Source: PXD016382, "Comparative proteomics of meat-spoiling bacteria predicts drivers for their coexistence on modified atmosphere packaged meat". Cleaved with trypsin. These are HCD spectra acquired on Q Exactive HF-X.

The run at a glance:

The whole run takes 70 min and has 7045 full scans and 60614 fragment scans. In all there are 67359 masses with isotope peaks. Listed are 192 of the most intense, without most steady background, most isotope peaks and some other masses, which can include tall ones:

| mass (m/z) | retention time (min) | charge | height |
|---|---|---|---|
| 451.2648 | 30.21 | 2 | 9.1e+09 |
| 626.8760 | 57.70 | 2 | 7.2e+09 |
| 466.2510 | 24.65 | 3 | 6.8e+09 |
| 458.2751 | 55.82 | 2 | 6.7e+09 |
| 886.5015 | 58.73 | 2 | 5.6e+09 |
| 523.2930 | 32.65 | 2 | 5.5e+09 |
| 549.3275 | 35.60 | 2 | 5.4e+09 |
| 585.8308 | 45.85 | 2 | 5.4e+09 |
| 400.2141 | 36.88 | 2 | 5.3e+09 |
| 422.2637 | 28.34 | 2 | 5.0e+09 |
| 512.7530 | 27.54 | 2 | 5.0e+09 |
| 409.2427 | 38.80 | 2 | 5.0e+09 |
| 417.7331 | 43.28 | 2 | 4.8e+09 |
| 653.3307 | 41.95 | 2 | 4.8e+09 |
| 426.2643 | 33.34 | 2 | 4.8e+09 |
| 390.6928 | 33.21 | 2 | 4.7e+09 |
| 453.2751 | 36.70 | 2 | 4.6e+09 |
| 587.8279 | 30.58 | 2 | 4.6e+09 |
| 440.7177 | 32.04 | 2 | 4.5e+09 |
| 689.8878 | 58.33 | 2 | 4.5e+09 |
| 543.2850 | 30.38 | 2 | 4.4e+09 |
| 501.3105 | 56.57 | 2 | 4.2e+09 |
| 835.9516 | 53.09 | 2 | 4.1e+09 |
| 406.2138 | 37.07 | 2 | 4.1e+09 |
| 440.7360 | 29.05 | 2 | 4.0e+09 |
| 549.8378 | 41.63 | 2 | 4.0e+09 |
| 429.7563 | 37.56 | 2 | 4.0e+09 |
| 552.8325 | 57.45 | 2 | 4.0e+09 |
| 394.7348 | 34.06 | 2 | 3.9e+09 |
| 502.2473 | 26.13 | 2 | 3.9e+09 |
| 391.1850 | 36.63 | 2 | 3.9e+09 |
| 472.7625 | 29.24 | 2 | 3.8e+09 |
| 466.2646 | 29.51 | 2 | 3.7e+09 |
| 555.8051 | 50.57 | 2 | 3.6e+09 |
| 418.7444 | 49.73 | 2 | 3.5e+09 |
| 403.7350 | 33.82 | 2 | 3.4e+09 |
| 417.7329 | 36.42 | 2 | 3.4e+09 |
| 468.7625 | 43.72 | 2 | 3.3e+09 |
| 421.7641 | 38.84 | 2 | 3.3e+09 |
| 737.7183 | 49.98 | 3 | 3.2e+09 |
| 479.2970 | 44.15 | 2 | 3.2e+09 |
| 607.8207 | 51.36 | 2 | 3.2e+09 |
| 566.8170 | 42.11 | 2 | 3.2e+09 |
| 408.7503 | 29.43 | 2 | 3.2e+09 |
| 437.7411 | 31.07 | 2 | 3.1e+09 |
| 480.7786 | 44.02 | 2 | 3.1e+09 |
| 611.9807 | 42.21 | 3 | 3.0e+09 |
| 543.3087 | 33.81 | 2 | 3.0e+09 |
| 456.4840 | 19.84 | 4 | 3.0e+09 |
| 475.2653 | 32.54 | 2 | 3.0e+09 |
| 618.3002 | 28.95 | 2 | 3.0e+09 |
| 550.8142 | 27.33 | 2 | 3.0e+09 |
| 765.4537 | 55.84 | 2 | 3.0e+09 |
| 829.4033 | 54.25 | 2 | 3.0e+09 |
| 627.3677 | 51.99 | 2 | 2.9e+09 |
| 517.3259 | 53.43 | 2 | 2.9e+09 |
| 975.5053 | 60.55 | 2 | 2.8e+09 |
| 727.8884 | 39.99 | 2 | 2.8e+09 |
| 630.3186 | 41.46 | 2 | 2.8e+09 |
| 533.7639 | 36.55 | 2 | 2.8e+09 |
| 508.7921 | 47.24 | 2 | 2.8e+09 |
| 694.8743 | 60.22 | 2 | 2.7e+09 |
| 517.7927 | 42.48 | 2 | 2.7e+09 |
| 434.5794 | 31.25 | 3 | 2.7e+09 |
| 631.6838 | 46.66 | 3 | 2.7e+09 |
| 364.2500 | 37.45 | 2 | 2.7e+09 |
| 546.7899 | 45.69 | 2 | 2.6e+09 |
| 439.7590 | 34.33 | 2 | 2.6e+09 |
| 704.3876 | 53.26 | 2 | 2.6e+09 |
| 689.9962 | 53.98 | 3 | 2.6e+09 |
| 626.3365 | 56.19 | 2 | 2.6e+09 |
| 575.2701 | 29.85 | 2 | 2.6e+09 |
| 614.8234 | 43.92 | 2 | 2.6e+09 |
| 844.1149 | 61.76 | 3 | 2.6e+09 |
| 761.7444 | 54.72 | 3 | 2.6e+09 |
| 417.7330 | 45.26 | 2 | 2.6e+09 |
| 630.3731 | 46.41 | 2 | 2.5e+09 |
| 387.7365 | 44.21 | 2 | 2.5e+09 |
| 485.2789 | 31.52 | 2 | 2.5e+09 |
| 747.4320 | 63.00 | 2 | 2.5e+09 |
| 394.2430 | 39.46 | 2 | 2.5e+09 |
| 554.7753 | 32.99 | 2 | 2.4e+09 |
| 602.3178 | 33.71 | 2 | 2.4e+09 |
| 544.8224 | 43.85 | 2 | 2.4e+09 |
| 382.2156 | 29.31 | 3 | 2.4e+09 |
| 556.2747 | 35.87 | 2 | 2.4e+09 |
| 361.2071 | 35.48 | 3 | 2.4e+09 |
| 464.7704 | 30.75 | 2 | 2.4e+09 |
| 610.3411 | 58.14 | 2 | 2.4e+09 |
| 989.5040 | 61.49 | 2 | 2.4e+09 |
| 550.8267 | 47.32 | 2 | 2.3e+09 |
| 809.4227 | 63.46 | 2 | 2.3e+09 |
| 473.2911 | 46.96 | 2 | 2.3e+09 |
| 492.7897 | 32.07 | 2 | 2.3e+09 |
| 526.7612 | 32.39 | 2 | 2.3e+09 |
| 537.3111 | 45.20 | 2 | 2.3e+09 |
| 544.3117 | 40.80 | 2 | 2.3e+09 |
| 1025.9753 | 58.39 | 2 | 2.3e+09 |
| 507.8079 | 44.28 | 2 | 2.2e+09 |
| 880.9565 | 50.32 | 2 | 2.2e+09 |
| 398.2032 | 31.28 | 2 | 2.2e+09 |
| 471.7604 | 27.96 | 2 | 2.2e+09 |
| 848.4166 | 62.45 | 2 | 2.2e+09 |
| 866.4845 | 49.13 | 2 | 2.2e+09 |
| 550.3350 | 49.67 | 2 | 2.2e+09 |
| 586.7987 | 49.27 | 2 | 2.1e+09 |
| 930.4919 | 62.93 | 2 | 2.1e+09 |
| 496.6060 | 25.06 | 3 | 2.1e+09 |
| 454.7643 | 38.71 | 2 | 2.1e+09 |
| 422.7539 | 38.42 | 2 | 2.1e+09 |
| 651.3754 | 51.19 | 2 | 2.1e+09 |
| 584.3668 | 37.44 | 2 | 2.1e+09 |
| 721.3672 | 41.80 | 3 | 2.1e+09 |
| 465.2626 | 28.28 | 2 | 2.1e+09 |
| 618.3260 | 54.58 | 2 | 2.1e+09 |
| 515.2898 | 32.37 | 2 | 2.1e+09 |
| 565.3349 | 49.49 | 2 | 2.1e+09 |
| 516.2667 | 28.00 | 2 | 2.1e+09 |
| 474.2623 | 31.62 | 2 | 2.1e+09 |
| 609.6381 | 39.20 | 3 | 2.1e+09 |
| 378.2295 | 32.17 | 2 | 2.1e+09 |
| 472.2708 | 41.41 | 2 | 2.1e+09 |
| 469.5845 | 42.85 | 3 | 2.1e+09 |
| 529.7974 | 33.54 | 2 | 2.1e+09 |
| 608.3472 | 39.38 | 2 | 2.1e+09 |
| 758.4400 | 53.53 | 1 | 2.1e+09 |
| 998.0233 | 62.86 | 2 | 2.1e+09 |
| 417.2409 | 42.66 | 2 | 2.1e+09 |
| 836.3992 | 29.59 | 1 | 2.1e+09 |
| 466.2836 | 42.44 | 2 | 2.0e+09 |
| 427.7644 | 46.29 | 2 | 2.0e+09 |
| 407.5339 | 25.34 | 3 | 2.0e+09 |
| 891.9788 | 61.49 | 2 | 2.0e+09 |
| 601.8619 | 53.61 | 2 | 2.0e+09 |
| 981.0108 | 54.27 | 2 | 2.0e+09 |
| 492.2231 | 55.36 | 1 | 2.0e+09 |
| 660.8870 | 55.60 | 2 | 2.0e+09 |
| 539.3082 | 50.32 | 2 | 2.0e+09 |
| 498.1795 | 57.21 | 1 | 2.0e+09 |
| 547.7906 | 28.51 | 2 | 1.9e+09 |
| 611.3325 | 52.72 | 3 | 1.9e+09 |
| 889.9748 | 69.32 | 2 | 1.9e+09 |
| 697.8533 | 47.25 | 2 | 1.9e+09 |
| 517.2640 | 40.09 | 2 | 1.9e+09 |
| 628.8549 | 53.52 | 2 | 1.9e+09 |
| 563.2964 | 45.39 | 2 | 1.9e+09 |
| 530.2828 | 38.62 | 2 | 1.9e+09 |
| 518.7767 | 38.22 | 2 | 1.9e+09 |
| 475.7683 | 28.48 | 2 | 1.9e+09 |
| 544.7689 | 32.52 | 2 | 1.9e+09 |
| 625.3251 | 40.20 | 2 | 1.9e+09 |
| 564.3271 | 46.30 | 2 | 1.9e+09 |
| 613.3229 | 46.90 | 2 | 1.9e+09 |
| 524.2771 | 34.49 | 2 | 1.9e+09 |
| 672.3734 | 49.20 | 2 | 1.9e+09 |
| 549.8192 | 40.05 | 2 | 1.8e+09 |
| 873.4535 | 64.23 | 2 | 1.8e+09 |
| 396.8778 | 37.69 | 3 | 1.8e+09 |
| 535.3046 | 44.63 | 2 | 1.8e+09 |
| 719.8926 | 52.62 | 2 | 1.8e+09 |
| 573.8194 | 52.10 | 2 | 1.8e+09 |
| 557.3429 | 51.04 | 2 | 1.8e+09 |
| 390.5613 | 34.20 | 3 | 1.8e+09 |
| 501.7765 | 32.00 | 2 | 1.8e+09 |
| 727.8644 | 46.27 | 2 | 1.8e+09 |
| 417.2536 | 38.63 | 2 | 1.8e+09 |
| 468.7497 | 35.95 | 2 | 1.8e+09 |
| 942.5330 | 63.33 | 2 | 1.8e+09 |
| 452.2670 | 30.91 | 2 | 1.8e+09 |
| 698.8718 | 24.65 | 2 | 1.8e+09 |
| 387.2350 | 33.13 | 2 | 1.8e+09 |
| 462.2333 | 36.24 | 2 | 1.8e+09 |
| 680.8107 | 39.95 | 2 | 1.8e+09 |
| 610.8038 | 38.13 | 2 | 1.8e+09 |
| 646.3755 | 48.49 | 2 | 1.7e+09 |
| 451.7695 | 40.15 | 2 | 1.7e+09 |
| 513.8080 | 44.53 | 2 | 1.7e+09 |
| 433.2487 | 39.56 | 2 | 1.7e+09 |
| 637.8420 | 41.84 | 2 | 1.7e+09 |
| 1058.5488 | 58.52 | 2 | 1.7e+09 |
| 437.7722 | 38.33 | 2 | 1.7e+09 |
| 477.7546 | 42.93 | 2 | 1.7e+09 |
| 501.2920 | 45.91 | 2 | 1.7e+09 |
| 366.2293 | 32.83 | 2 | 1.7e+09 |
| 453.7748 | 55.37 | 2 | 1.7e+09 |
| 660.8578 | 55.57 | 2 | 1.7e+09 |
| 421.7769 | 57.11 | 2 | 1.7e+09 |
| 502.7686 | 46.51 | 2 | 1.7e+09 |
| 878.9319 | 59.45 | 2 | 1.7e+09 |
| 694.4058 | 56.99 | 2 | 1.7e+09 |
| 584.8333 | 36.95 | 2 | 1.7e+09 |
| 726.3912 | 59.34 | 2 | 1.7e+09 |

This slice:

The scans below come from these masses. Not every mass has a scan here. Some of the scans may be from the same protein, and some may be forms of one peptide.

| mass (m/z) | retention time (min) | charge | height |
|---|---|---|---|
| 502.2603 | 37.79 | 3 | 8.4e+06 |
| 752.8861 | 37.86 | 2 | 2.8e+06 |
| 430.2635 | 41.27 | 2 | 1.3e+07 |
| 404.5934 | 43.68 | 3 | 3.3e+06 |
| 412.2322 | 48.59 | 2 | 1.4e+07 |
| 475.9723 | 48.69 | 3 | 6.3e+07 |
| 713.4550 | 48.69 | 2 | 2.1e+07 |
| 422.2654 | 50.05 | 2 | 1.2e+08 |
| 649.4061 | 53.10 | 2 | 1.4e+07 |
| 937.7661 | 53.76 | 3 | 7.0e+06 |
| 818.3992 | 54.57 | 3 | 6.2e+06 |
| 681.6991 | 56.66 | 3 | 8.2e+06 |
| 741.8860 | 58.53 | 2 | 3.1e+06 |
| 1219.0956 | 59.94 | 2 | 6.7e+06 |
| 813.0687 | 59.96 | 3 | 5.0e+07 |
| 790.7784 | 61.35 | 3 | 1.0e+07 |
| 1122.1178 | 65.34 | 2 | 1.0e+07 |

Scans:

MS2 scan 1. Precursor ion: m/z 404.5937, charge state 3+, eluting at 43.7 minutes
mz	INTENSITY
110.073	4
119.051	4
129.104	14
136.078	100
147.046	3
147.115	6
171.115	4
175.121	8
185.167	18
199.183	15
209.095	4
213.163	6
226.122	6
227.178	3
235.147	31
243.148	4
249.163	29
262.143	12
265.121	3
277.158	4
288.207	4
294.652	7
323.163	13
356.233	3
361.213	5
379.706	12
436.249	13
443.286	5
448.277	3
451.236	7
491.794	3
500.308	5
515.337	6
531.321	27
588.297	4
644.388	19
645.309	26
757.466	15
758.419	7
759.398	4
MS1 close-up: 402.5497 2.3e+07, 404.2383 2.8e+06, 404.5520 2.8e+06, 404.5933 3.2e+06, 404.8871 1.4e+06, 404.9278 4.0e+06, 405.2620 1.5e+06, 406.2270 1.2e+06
Candidate peptides: {"VLNKIENIIR": "probable, 90%"}
Source protein: Proline--tRNA ligase (proS, A0ABN1PZN9)
Ion assignments: 175.12 -> y1; 185.17 -> a2; 213.16 -> b2; 288.21 -> y2; 443.29 -> y7 2+; 491.79 -> y8-NH3 2+; 500.31 -> y8 2+; 515.34 -> y4; 644.39 -> y5; 757.47 -> y6

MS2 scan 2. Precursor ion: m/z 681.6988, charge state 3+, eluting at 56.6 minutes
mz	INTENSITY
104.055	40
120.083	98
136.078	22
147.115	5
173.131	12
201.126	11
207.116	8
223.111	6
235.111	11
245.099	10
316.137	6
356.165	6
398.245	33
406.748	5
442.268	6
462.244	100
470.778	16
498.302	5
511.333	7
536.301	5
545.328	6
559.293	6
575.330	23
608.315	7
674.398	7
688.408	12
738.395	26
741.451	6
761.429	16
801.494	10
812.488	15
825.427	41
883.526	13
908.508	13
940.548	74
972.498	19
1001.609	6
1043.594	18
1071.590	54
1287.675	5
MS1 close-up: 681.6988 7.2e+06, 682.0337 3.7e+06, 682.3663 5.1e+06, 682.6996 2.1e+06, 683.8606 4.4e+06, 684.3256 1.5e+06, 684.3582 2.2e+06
Candidate peptides: {"AGFIRPVAAGMFSYLPM(ox)AK": "secure, 99%"}
Source protein: Proline--tRNA ligase (proS, A0ABN1PZN9)
Ion assignments: 104.06 -> imm. M; 120.08 -> imm. F; 136.08 -> imm. Y; 147.12 -> y1; 201.13 -> y2-NH3; 207.12 -> int(FS-CO); 223.11 -> y4-NH3 2+; 235.11 -> int(FS); 245.10 -> int(PM(ox)); 316.14 -> int(PM(ox)A); 398.25 -> y4-CH4SO; 406.75 -> b8 2+; 442.27 -> b9 2+; 462.24 -> y4; 470.78 -> b10 2+; 511.33 -> y5-CH4SO; 536.30 -> b11 2+; 545.33 -> b5; 575.33 -> y5; 674.40 -> y6-CH4SO; 738.40 -> y6; 741.45 -> b7; 761.43 -> y7-CH4SO; 812.49 -> b8; 825.43 -> y7; 883.53 -> b9; 940.55 -> b10; 972.50 -> y8; 1043.59 -> a11; 1071.59 -> b11; 1287.68 -> b13-H2O

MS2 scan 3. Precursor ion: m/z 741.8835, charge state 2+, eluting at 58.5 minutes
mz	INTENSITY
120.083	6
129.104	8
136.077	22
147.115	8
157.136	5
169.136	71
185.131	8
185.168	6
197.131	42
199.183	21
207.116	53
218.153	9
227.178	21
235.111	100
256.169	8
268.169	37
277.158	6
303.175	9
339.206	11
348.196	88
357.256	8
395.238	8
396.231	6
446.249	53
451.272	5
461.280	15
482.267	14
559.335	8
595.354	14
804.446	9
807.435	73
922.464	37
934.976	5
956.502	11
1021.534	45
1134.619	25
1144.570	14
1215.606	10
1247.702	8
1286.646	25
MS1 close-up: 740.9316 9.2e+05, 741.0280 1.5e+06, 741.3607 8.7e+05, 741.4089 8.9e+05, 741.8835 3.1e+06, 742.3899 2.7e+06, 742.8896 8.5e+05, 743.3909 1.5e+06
Candidate peptides: {"PVAAGMFSYLPMAK": "secure, 99%"}
Source protein: Proline--tRNA ligase (proS, A0ABN1PZN9)
Ion assignments: 120.08 -> imm. F; 129.10 -> y1-H2O; 136.08 -> imm. Y; 147.12 -> y1; 169.14 -> a2; 197.13 -> b2; 218.15 -> y2; 268.17 -> b3; 339.21 -> b4; 396.23 -> b5; 446.25 -> y4; 559.34 -> y5; 956.50 -> y8; 1144.57 -> y10; 1215.61 -> y11; 1286.65 -> y12

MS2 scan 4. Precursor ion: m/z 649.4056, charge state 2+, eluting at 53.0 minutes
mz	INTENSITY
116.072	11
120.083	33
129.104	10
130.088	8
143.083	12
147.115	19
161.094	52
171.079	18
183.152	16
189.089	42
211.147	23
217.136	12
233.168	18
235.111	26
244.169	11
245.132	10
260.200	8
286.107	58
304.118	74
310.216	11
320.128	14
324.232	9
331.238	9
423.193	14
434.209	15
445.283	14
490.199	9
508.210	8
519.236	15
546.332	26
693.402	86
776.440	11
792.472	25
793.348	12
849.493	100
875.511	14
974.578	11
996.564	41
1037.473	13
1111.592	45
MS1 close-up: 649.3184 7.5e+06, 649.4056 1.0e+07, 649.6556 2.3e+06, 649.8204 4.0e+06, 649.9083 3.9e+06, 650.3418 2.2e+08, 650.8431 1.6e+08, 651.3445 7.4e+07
Candidate peptides: {"LPLVVYQIQPK": "probable, 90%"}
Source protein: Proline--tRNA ligase (proS, A0ABN1PZN9)
Ion assignments: 129.10 -> y1-H2O; 130.09 -> y1-NH3; 147.12 -> y1; 183.15 -> a2; 211.15 -> b2; 244.17 -> y2; 324.23 -> b3; 776.44 -> y6; 875.51 -> y7; 974.58 -> y8
Probable second peptide in the scan: TSDFGVFTNAIK [z=2] - 189.09 -> b2; 260.20 -> y2; 304.12 -> b3; 331.24 -> y3; 445.28 -> y4; 508.21 -> b5; 546.33 -> y5; 693.40 -> y6; 792.47 -> y7; 849.49 -> y8; 996.56 -> y9; 1111.59 -> y10

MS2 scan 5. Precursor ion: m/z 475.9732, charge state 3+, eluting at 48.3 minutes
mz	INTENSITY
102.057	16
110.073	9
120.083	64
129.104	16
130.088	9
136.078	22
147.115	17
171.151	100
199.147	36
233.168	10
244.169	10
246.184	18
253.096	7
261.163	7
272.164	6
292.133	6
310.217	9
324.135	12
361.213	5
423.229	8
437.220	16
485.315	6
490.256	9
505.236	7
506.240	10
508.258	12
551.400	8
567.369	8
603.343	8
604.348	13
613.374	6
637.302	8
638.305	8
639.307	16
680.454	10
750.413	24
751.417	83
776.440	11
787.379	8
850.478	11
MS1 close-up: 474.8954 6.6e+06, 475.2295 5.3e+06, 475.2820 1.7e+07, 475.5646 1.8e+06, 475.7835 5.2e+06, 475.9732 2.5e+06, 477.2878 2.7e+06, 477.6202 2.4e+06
Compared with scan 4, this peptide measures about 128.10 Da heavier. Shared peaks include scan 4's y1, y2 and y6.
Candidate peptides: {"KLPLVVYQIQPK": "probable, 90%"}
Source protein: Proline--tRNA ligase (proS, A0ABN1PZN9)
Ion assignments: 129.10 -> y1-H2O; 130.09 -> y1-NH3; 136.08 -> imm. Y; 147.12 -> y1; 244.17 -> y2; 485.32 -> y4; 551.40 -> b5; 613.37 -> y5; 776.44 -> y6
Probable second peptide in the scan: HDALAEFSEFEK [z=3] - 253.10 -> b2; 324.14 -> b3; 423.23 -> y3; 437.22 -> b4; 508.26 -> b5; 637.30 -> b6; 639.31 -> y5

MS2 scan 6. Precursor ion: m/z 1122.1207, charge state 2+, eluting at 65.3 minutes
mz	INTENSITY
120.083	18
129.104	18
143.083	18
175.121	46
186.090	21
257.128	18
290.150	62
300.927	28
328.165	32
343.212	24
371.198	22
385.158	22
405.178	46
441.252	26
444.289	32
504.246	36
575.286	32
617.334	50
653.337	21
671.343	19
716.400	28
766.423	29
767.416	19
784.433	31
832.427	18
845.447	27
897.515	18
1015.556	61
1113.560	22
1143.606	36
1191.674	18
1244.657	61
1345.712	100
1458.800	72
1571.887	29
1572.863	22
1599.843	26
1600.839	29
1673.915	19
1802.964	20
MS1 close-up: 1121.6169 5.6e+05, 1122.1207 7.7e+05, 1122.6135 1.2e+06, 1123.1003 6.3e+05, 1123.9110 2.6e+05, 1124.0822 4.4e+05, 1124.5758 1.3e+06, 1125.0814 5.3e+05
Candidate peptides: {"VAGQ(deam)LEALLTTQGLEVLVDDR with an M+2 precursor": "favoured, 75%", "VAGQLEALLTTQGLEVLVDDR with an M+3 precursor": "outside chance, 15%"}
Either deamidation, or the instrument picked a heavier isotope.
Source protein: a variant or close relative of Proline--tRNA ligase (proS, A0ABN1PZN9)
Ion assignments (first sequence): 175.12 -> y1; 186.09 -> int(QG); 290.15 -> y2; 371.20 -> int(AGQ(deam)L); 405.18 -> y3; 504.25 -> y4; 617.33 -> y5; 716.40 -> y6; 845.45 -> y7; 1015.56 -> y9; 1143.61 -> y10; 1244.66 -> y11; 1345.71 -> y12; 1458.80 -> y13; 1571.89 -> y14

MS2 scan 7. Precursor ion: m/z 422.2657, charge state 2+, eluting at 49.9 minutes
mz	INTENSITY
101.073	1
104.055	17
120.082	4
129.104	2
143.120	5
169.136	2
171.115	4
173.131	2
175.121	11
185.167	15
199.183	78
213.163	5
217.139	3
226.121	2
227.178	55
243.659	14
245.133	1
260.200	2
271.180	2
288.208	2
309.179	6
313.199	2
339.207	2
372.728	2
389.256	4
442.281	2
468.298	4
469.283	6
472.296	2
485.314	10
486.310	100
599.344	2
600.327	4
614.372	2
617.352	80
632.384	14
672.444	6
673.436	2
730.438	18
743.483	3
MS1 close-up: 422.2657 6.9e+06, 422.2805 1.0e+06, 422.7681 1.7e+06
Candidate peptides: {"LLMPTLR": "secure, 99%"}
Source protein: Proline--tRNA ligase (proS, A0ABN1PZN9)
Ion assignments: 104.06 -> imm. M; 175.12 -> y1; 199.18 -> a2; 217.14 -> int(LM-CO); 227.18 -> b2; 243.66 -> y4 2+; 245.13 -> int(LM); 271.18 -> y2-NH3; 288.21 -> y2; 309.18 -> y5 2+; 389.26 -> y3; 468.30 -> y4-H2O; 469.28 -> y4-NH3; 486.31 -> y4; 599.34 -> y5-H2O; 600.33 -> y5-NH3; 617.35 -> y5; 730.44 -> y6

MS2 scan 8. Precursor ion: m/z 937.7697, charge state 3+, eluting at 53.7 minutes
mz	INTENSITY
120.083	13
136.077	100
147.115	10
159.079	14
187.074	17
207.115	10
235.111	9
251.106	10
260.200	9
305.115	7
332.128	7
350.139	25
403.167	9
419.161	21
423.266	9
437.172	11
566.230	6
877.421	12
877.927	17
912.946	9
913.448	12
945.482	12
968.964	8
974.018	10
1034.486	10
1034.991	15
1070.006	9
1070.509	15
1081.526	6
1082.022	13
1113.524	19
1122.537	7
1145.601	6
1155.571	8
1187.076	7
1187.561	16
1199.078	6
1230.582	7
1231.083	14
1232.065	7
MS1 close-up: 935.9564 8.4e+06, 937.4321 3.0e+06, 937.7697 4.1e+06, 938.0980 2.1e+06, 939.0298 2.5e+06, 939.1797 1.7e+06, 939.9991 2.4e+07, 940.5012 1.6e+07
Candidate peptides: {"DAYSFSADQAGLDQAFHNM(ox)ETAYIK with an M+2 precursor": "secure, 98%"}
Source protein: Proline--tRNA ligase (proS, A0ABN1PZN9)
Ion assignments: 120.08 -> imm. F; 136.08 -> imm. Y; 147.12 -> y1; 159.08 -> a2; 187.07 -> b2; 207.12 -> int(AY-CO); 235.11 -> int(AY); 251.11 -> int(YS); 260.20 -> y2; 332.13 -> b3-H2O; 350.14 -> b3; 419.16 -> b4-H2O; 423.27 -> y3; 437.17 -> b4; 566.23 -> b5-H2O; 877.42 -> y15 2+; 877.93 -> y15 2+ isotope; 912.95 -> y16 2+; 913.45 -> y16 2+ isotope; 1034.49 -> y18 2+; 1034.99 -> y18 2+ isotope; 1070.01 -> y19 2+; 1070.51 -> y19 2+ isotope; 1081.53 -> y20-CH4SO 2+; 1082.02 -> y20-CH4SO 2+ isotope; 1113.52 -> y20 2+; 1122.54 -> y9; 1230.58 -> y22 2+; 1231.08 -> y22 2+ isotope

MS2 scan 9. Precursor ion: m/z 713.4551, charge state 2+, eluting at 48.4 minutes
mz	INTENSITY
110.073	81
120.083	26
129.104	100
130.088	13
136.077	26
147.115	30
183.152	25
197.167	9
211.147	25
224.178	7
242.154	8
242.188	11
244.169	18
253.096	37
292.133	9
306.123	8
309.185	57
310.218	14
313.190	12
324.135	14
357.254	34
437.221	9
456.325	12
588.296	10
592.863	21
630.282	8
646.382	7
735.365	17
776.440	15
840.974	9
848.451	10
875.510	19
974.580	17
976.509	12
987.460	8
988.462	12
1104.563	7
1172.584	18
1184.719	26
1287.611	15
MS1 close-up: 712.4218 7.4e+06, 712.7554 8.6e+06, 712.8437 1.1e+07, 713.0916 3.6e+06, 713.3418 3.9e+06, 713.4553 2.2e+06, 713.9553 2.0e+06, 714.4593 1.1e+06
The same neutral mass as scan 5, in a different charge state and at about the same time. Recurring here: that scan's y1, y2 and y6.
Candidate peptides: {"KLPLVVYQIQPK": "secure, 98%"}
Source protein: Proline--tRNA ligase (proS, A0ABN1PZN9)
Ion assignments: 129.10 -> y1-H2O; 130.09 -> y1-NH3; 136.08 -> imm. Y; 147.12 -> y1; 224.18 -> b2-H2O; 242.19 -> b2; 244.17 -> y2; 310.22 -> int(PLV); 592.86 -> y10 2+; 776.44 -> y6; 875.51 -> y7; 974.58 -> y8; 1184.72 -> y10

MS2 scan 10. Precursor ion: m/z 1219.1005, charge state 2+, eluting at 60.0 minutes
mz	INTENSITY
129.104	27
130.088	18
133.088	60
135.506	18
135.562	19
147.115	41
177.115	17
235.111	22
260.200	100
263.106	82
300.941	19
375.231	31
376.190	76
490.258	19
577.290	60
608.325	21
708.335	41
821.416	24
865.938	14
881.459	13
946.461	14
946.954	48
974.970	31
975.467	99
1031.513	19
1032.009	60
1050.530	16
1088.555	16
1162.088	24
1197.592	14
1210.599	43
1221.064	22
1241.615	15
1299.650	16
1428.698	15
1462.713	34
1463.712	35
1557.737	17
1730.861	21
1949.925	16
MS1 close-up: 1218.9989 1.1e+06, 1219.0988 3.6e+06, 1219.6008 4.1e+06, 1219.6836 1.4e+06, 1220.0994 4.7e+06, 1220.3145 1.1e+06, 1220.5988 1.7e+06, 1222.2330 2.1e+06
Candidate peptides: {"DFILGPTHEETFTQLMSDDIK": "secure, 99%"}
Source protein: Proline--tRNA ligase (proS, A0ABN1PZN9)
Ion assignments: 129.10 -> y1-H2O; 130.09 -> y1-NH3; 147.12 -> y1; 235.11 -> a2; 260.20 -> y2; 263.11 -> b2; 375.23 -> y3; 376.19 -> b3; 490.26 -> y4; 577.29 -> y5; 708.34 -> y6; 821.42 -> y7; 881.46 -> b8; 946.46 -> y16 2+; 974.97 -> y17 2+; 1031.51 -> y18 2+; 1032.01 -> b18 2+; 1050.53 -> y9; 1197.59 -> y10; 1210.60 -> prec-NH3 2+

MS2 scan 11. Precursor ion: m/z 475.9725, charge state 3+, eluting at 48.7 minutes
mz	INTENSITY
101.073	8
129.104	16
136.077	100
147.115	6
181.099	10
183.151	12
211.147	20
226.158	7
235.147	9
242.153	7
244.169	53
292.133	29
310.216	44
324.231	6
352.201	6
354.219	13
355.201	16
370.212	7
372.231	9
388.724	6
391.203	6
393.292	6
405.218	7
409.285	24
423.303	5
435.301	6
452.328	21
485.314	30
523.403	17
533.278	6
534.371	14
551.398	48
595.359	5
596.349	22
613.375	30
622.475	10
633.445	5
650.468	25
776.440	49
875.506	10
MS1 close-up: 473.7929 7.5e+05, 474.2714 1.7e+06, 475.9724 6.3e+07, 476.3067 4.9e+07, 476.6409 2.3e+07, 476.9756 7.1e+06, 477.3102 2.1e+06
The same neutral mass as scan 9, in a different charge state and at about the same time. Recurring here: that scan's y1, y2, y6 and y7.
Candidate peptides: {"KLPLVVYQIQPK": "secure, 99%"}
Source protein: Proline--tRNA ligase (proS, A0ABN1PZN9)
Ion assignments: 101.07 -> imm. Q; 129.10 -> y1-H2O; 136.08 -> imm. Y; 147.12 -> y1; 183.15 -> int(LP-CO); 211.15 -> int(LP); 226.16 -> y2-H2O; 242.15 -> int(QI); 244.17 -> y2; 292.13 -> int(YQ); 310.22 -> int(PLV); 324.23 -> int(LPL); 354.22 -> y3-H2O; 355.20 -> y3-NH3; 370.21 -> int(QIQ); 372.23 -> y3; 388.72 -> y6 2+; 391.20 -> int(VYQ); 405.22 -> int(YQI); 409.29 -> int(PLVV); 423.30 -> int(LPLV); 435.30 -> b4-NH3; 452.33 -> b4; 485.31 -> y4; 523.40 -> a5; 533.28 -> int(YQIQ); 534.37 -> b5-NH3; 551.40 -> b5; 596.35 -> y5-NH3; 613.38 -> y5; 622.48 -> a6; 633.45 -> b6-NH3; 650.47 -> b6; 776.44 -> y6; 875.51 -> y7

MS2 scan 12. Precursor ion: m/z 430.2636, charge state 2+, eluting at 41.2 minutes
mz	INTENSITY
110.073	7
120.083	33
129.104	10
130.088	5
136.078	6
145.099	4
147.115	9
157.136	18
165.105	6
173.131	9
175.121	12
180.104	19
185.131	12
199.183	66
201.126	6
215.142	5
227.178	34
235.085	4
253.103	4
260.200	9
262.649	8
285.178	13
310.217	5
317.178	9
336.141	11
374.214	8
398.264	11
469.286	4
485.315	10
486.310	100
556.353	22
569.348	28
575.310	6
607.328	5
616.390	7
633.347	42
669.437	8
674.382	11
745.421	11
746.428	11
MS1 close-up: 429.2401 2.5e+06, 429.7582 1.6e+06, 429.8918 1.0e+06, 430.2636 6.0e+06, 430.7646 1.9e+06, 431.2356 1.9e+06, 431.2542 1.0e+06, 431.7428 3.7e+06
Compared with scan 7, the neutral mass is about 16.00 Da heavier. The peaks in common include scan 7's b2, y1 and y4. Shifted by that mass, divided by the ion's charge: that scan's y5 to 633.35, y5 2+ to 317.18, y6 to 746.43.
Candidate peptides: {"LLM(ox)PTLR": "probable, 95%"}
Source protein: Proline--tRNA ligase (proS, A0ABN1PZN9)
Ion assignments: 175.12 -> y1; 199.18 -> a2; 215.14 -> int(TL); 227.18 -> b2; 285.18 -> y5-CH4SO 2+; 310.22 -> b3-CH4SO; 317.18 -> y5 2+; 374.21 -> b3; 398.26 -> prec-CH4SO 2+; 469.29 -> y4-NH3; 486.31 -> y4; 569.35 -> y5-CH4SO; 633.35 -> y5; 746.43 -> y6

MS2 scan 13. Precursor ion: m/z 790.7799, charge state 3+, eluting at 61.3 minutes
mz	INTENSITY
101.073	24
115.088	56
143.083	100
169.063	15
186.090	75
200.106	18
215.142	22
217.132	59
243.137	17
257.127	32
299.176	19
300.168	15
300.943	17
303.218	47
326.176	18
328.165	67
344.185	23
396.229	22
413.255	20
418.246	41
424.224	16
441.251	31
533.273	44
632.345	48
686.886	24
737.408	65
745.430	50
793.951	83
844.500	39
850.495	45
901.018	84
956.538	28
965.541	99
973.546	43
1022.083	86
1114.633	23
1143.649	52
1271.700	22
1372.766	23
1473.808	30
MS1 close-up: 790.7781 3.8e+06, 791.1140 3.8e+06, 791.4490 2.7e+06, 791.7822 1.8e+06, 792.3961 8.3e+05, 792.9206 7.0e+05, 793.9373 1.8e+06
Candidate peptides: {"VAGQ(deam)LEALLTTQGLEVLVDDRK with an M+1 precursor": "favoured, 65%", "VAGQLEALLTTQGLEVLVDDRK with an M+2 precursor": "outside chance, 20%"}
Either deamidation, or the instrument picked a heavier isotope.
Source protein: a variant or close relative of Proline--tRNA ligase (proS, A0ABN1PZN9)
Ion assignments (first sequence): 101.07 -> imm. Q; 186.09 -> int(QG); 215.14 -> int(LT); 243.14 -> int(Q(deam)L); 299.18 -> int(QGL); 303.22 -> y2; 418.25 -> y3; 533.27 -> y4; 632.35 -> y5; 686.89 -> y12 2+; 737.41 -> y13 2+; 745.43 -> y6; 793.95 -> y14 2+; 844.50 -> y7; 850.50 -> y15 2+; 973.55 -> y8; 1143.65 -> y10; 1372.77 -> y12; 1473.81 -> y13

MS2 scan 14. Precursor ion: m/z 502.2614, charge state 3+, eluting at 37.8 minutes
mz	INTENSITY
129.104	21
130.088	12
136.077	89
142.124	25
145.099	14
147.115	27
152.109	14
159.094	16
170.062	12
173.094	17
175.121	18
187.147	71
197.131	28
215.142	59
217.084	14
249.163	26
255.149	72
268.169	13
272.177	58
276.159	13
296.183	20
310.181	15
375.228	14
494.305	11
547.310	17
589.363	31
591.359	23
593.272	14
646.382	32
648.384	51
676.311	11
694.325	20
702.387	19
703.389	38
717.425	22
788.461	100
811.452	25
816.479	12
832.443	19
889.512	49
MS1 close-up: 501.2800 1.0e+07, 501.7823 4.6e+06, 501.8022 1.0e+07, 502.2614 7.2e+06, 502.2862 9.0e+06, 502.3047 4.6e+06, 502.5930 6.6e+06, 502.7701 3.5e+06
Candidate peptides: {"SGRYETYGPALYK": "secure, 99%"}
Source protein: Proline--tRNA ligase (proS, A0ABN1PZN9)
Ion assignments: 129.10 -> y1-H2O; 130.09 -> y1-NH3; 136.08 -> imm. Y; 147.12 -> y1; 296.18 -> y5 2+; 310.18 -> y2; 494.31 -> y4; 591.36 -> y5; 593.27 -> b5; 648.38 -> y6; 676.31 -> b6-H2O; 694.33 -> b6; 811.45 -> y7

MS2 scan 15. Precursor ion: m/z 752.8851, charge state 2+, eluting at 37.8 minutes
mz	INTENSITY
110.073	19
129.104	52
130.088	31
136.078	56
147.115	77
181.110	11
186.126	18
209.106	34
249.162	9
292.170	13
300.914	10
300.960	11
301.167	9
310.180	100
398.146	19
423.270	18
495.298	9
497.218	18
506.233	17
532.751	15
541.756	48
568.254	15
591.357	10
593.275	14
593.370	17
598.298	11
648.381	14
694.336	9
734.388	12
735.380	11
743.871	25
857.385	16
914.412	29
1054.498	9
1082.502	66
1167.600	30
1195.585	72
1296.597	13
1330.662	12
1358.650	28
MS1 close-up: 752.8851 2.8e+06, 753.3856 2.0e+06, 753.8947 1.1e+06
The same neutral mass as scan 14, at another charge and at about the same time. The peaks in common include scan 14's b5, y1, y2, y5 and y6.
Candidate peptides: {"SGRYETYGPALYK": "secure, 99%"}
Source protein: Proline--tRNA ligase (proS, A0ABN1PZN9)
Ion assignments: 129.10 -> y1-H2O; 130.09 -> y1-NH3; 136.08 -> imm. Y; 147.12 -> y1; 292.17 -> y2-H2O; 301.17 -> b3; 310.18 -> y2; 423.27 -> y3; 506.23 -> b9 2+; 532.75 -> b10-H2O 2+; 541.76 -> b10 2+; 591.36 -> y5; 593.28 -> b5; 598.30 -> b11 2+; 648.38 -> y6; 743.87 -> prec-H2O 2+; 857.39 -> b7; 914.41 -> b8; 1082.50 -> b10; 1167.60 -> a11; 1195.59 -> b11; 1330.66 -> a12; 1358.65 -> b12

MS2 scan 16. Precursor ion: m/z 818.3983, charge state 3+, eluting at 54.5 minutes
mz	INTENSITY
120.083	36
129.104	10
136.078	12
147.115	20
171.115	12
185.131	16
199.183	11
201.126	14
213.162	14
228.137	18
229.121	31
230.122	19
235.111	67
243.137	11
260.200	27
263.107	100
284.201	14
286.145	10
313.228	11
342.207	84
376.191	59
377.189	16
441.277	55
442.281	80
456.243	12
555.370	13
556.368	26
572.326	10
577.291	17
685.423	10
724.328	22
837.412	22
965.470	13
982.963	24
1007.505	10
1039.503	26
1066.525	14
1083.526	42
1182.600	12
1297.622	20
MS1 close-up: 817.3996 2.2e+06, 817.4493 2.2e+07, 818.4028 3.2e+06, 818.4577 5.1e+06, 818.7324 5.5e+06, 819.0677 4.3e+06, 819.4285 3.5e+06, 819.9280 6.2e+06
Relative to scan 10, the neutral mass is about 15.99 Da heavier. Shared peaks include that scan's b2, b3, y1, y2 and y5. Shifted by that mass, divided by the ion's charge: scan 10's y6 to 724.33, y7 to 837.41, y9 to 1066.53, y17 2+ to 982.96, y18 2+ to 1039.50.
Candidate peptides: {"DFILGPTHEETFTQLM(ox)SDDIK": "secure, 99%"}
Source protein: Proline--tRNA ligase (proS, A0ABN1PZN9)
Ion assignments: 120.08 -> imm. F; 129.10 -> y1-H2O; 147.12 -> y1; 171.12 -> int(LG); 201.13 -> int(DI-CO); 229.12 -> int(DI); 235.11 -> a2; 260.20 -> y2; 263.11 -> b2; 284.20 -> int(ILG); 376.19 -> b3; 377.19 -> int(FTQ); 577.29 -> y5; 724.33 -> y6; 837.41 -> y7; 965.47 -> y8; 982.96 -> y17 2+; 1007.51 -> y18-CH4SO 2+; 1039.50 -> y18 2+; 1066.53 -> y9; 1297.62 -> y11-NH3

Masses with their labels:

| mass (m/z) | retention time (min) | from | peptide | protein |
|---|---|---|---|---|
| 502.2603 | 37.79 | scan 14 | SGRYETYGPALYK | proS |
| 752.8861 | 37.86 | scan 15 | SGRYETYGPALYK | proS |
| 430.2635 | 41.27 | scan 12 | LLM(ox)PTLR | proS |
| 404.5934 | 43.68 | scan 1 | VLNKIENIIR | proS |
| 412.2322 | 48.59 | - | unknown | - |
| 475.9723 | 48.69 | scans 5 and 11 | KLPLVVYQIQPK | proS |
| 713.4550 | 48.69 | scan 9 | KLPLVVYQIQPK | proS |
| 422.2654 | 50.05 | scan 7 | LLMPTLR | proS |
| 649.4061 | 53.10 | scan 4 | LPLVVYQIQPK | proS |
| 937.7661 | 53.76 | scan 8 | DAYSFSADQAGLDQAFHNM(ox)ETAYIK with an M+2 precursor | proS |
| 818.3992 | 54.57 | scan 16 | DFILGPTHEETFTQLM(ox)SDDIK | proS |
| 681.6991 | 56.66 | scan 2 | AGFIRPVAAGMFSYLPM(ox)AK | proS |
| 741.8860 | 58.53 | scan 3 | PVAAGMFSYLPMAK | proS |
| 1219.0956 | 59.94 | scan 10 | DFILGPTHEETFTQLMSDDIK | proS |
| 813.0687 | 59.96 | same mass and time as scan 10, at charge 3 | DFILGPTHEETFTQLMSDDIK | proS |
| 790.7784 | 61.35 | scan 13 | VAGQ(deam)LEALLTTQGLEVLVDDRK with an M+1 precursor (uncertain) | a variant or close relative of proS |
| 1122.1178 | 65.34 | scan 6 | VAGQ(deam)LEALLTTQGLEVLVDDR with an M+2 precursor (uncertain) | a variant or close relative of proS |

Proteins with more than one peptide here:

- Scans 1, 2, 3, 4, 5, 6, 7, 8, 9, 10, 11, 12, 13, 14, 15 and 16: 11 peptides of Proline--tRNA ligase (proS, A0ABN1PZN9) or of its close relatives.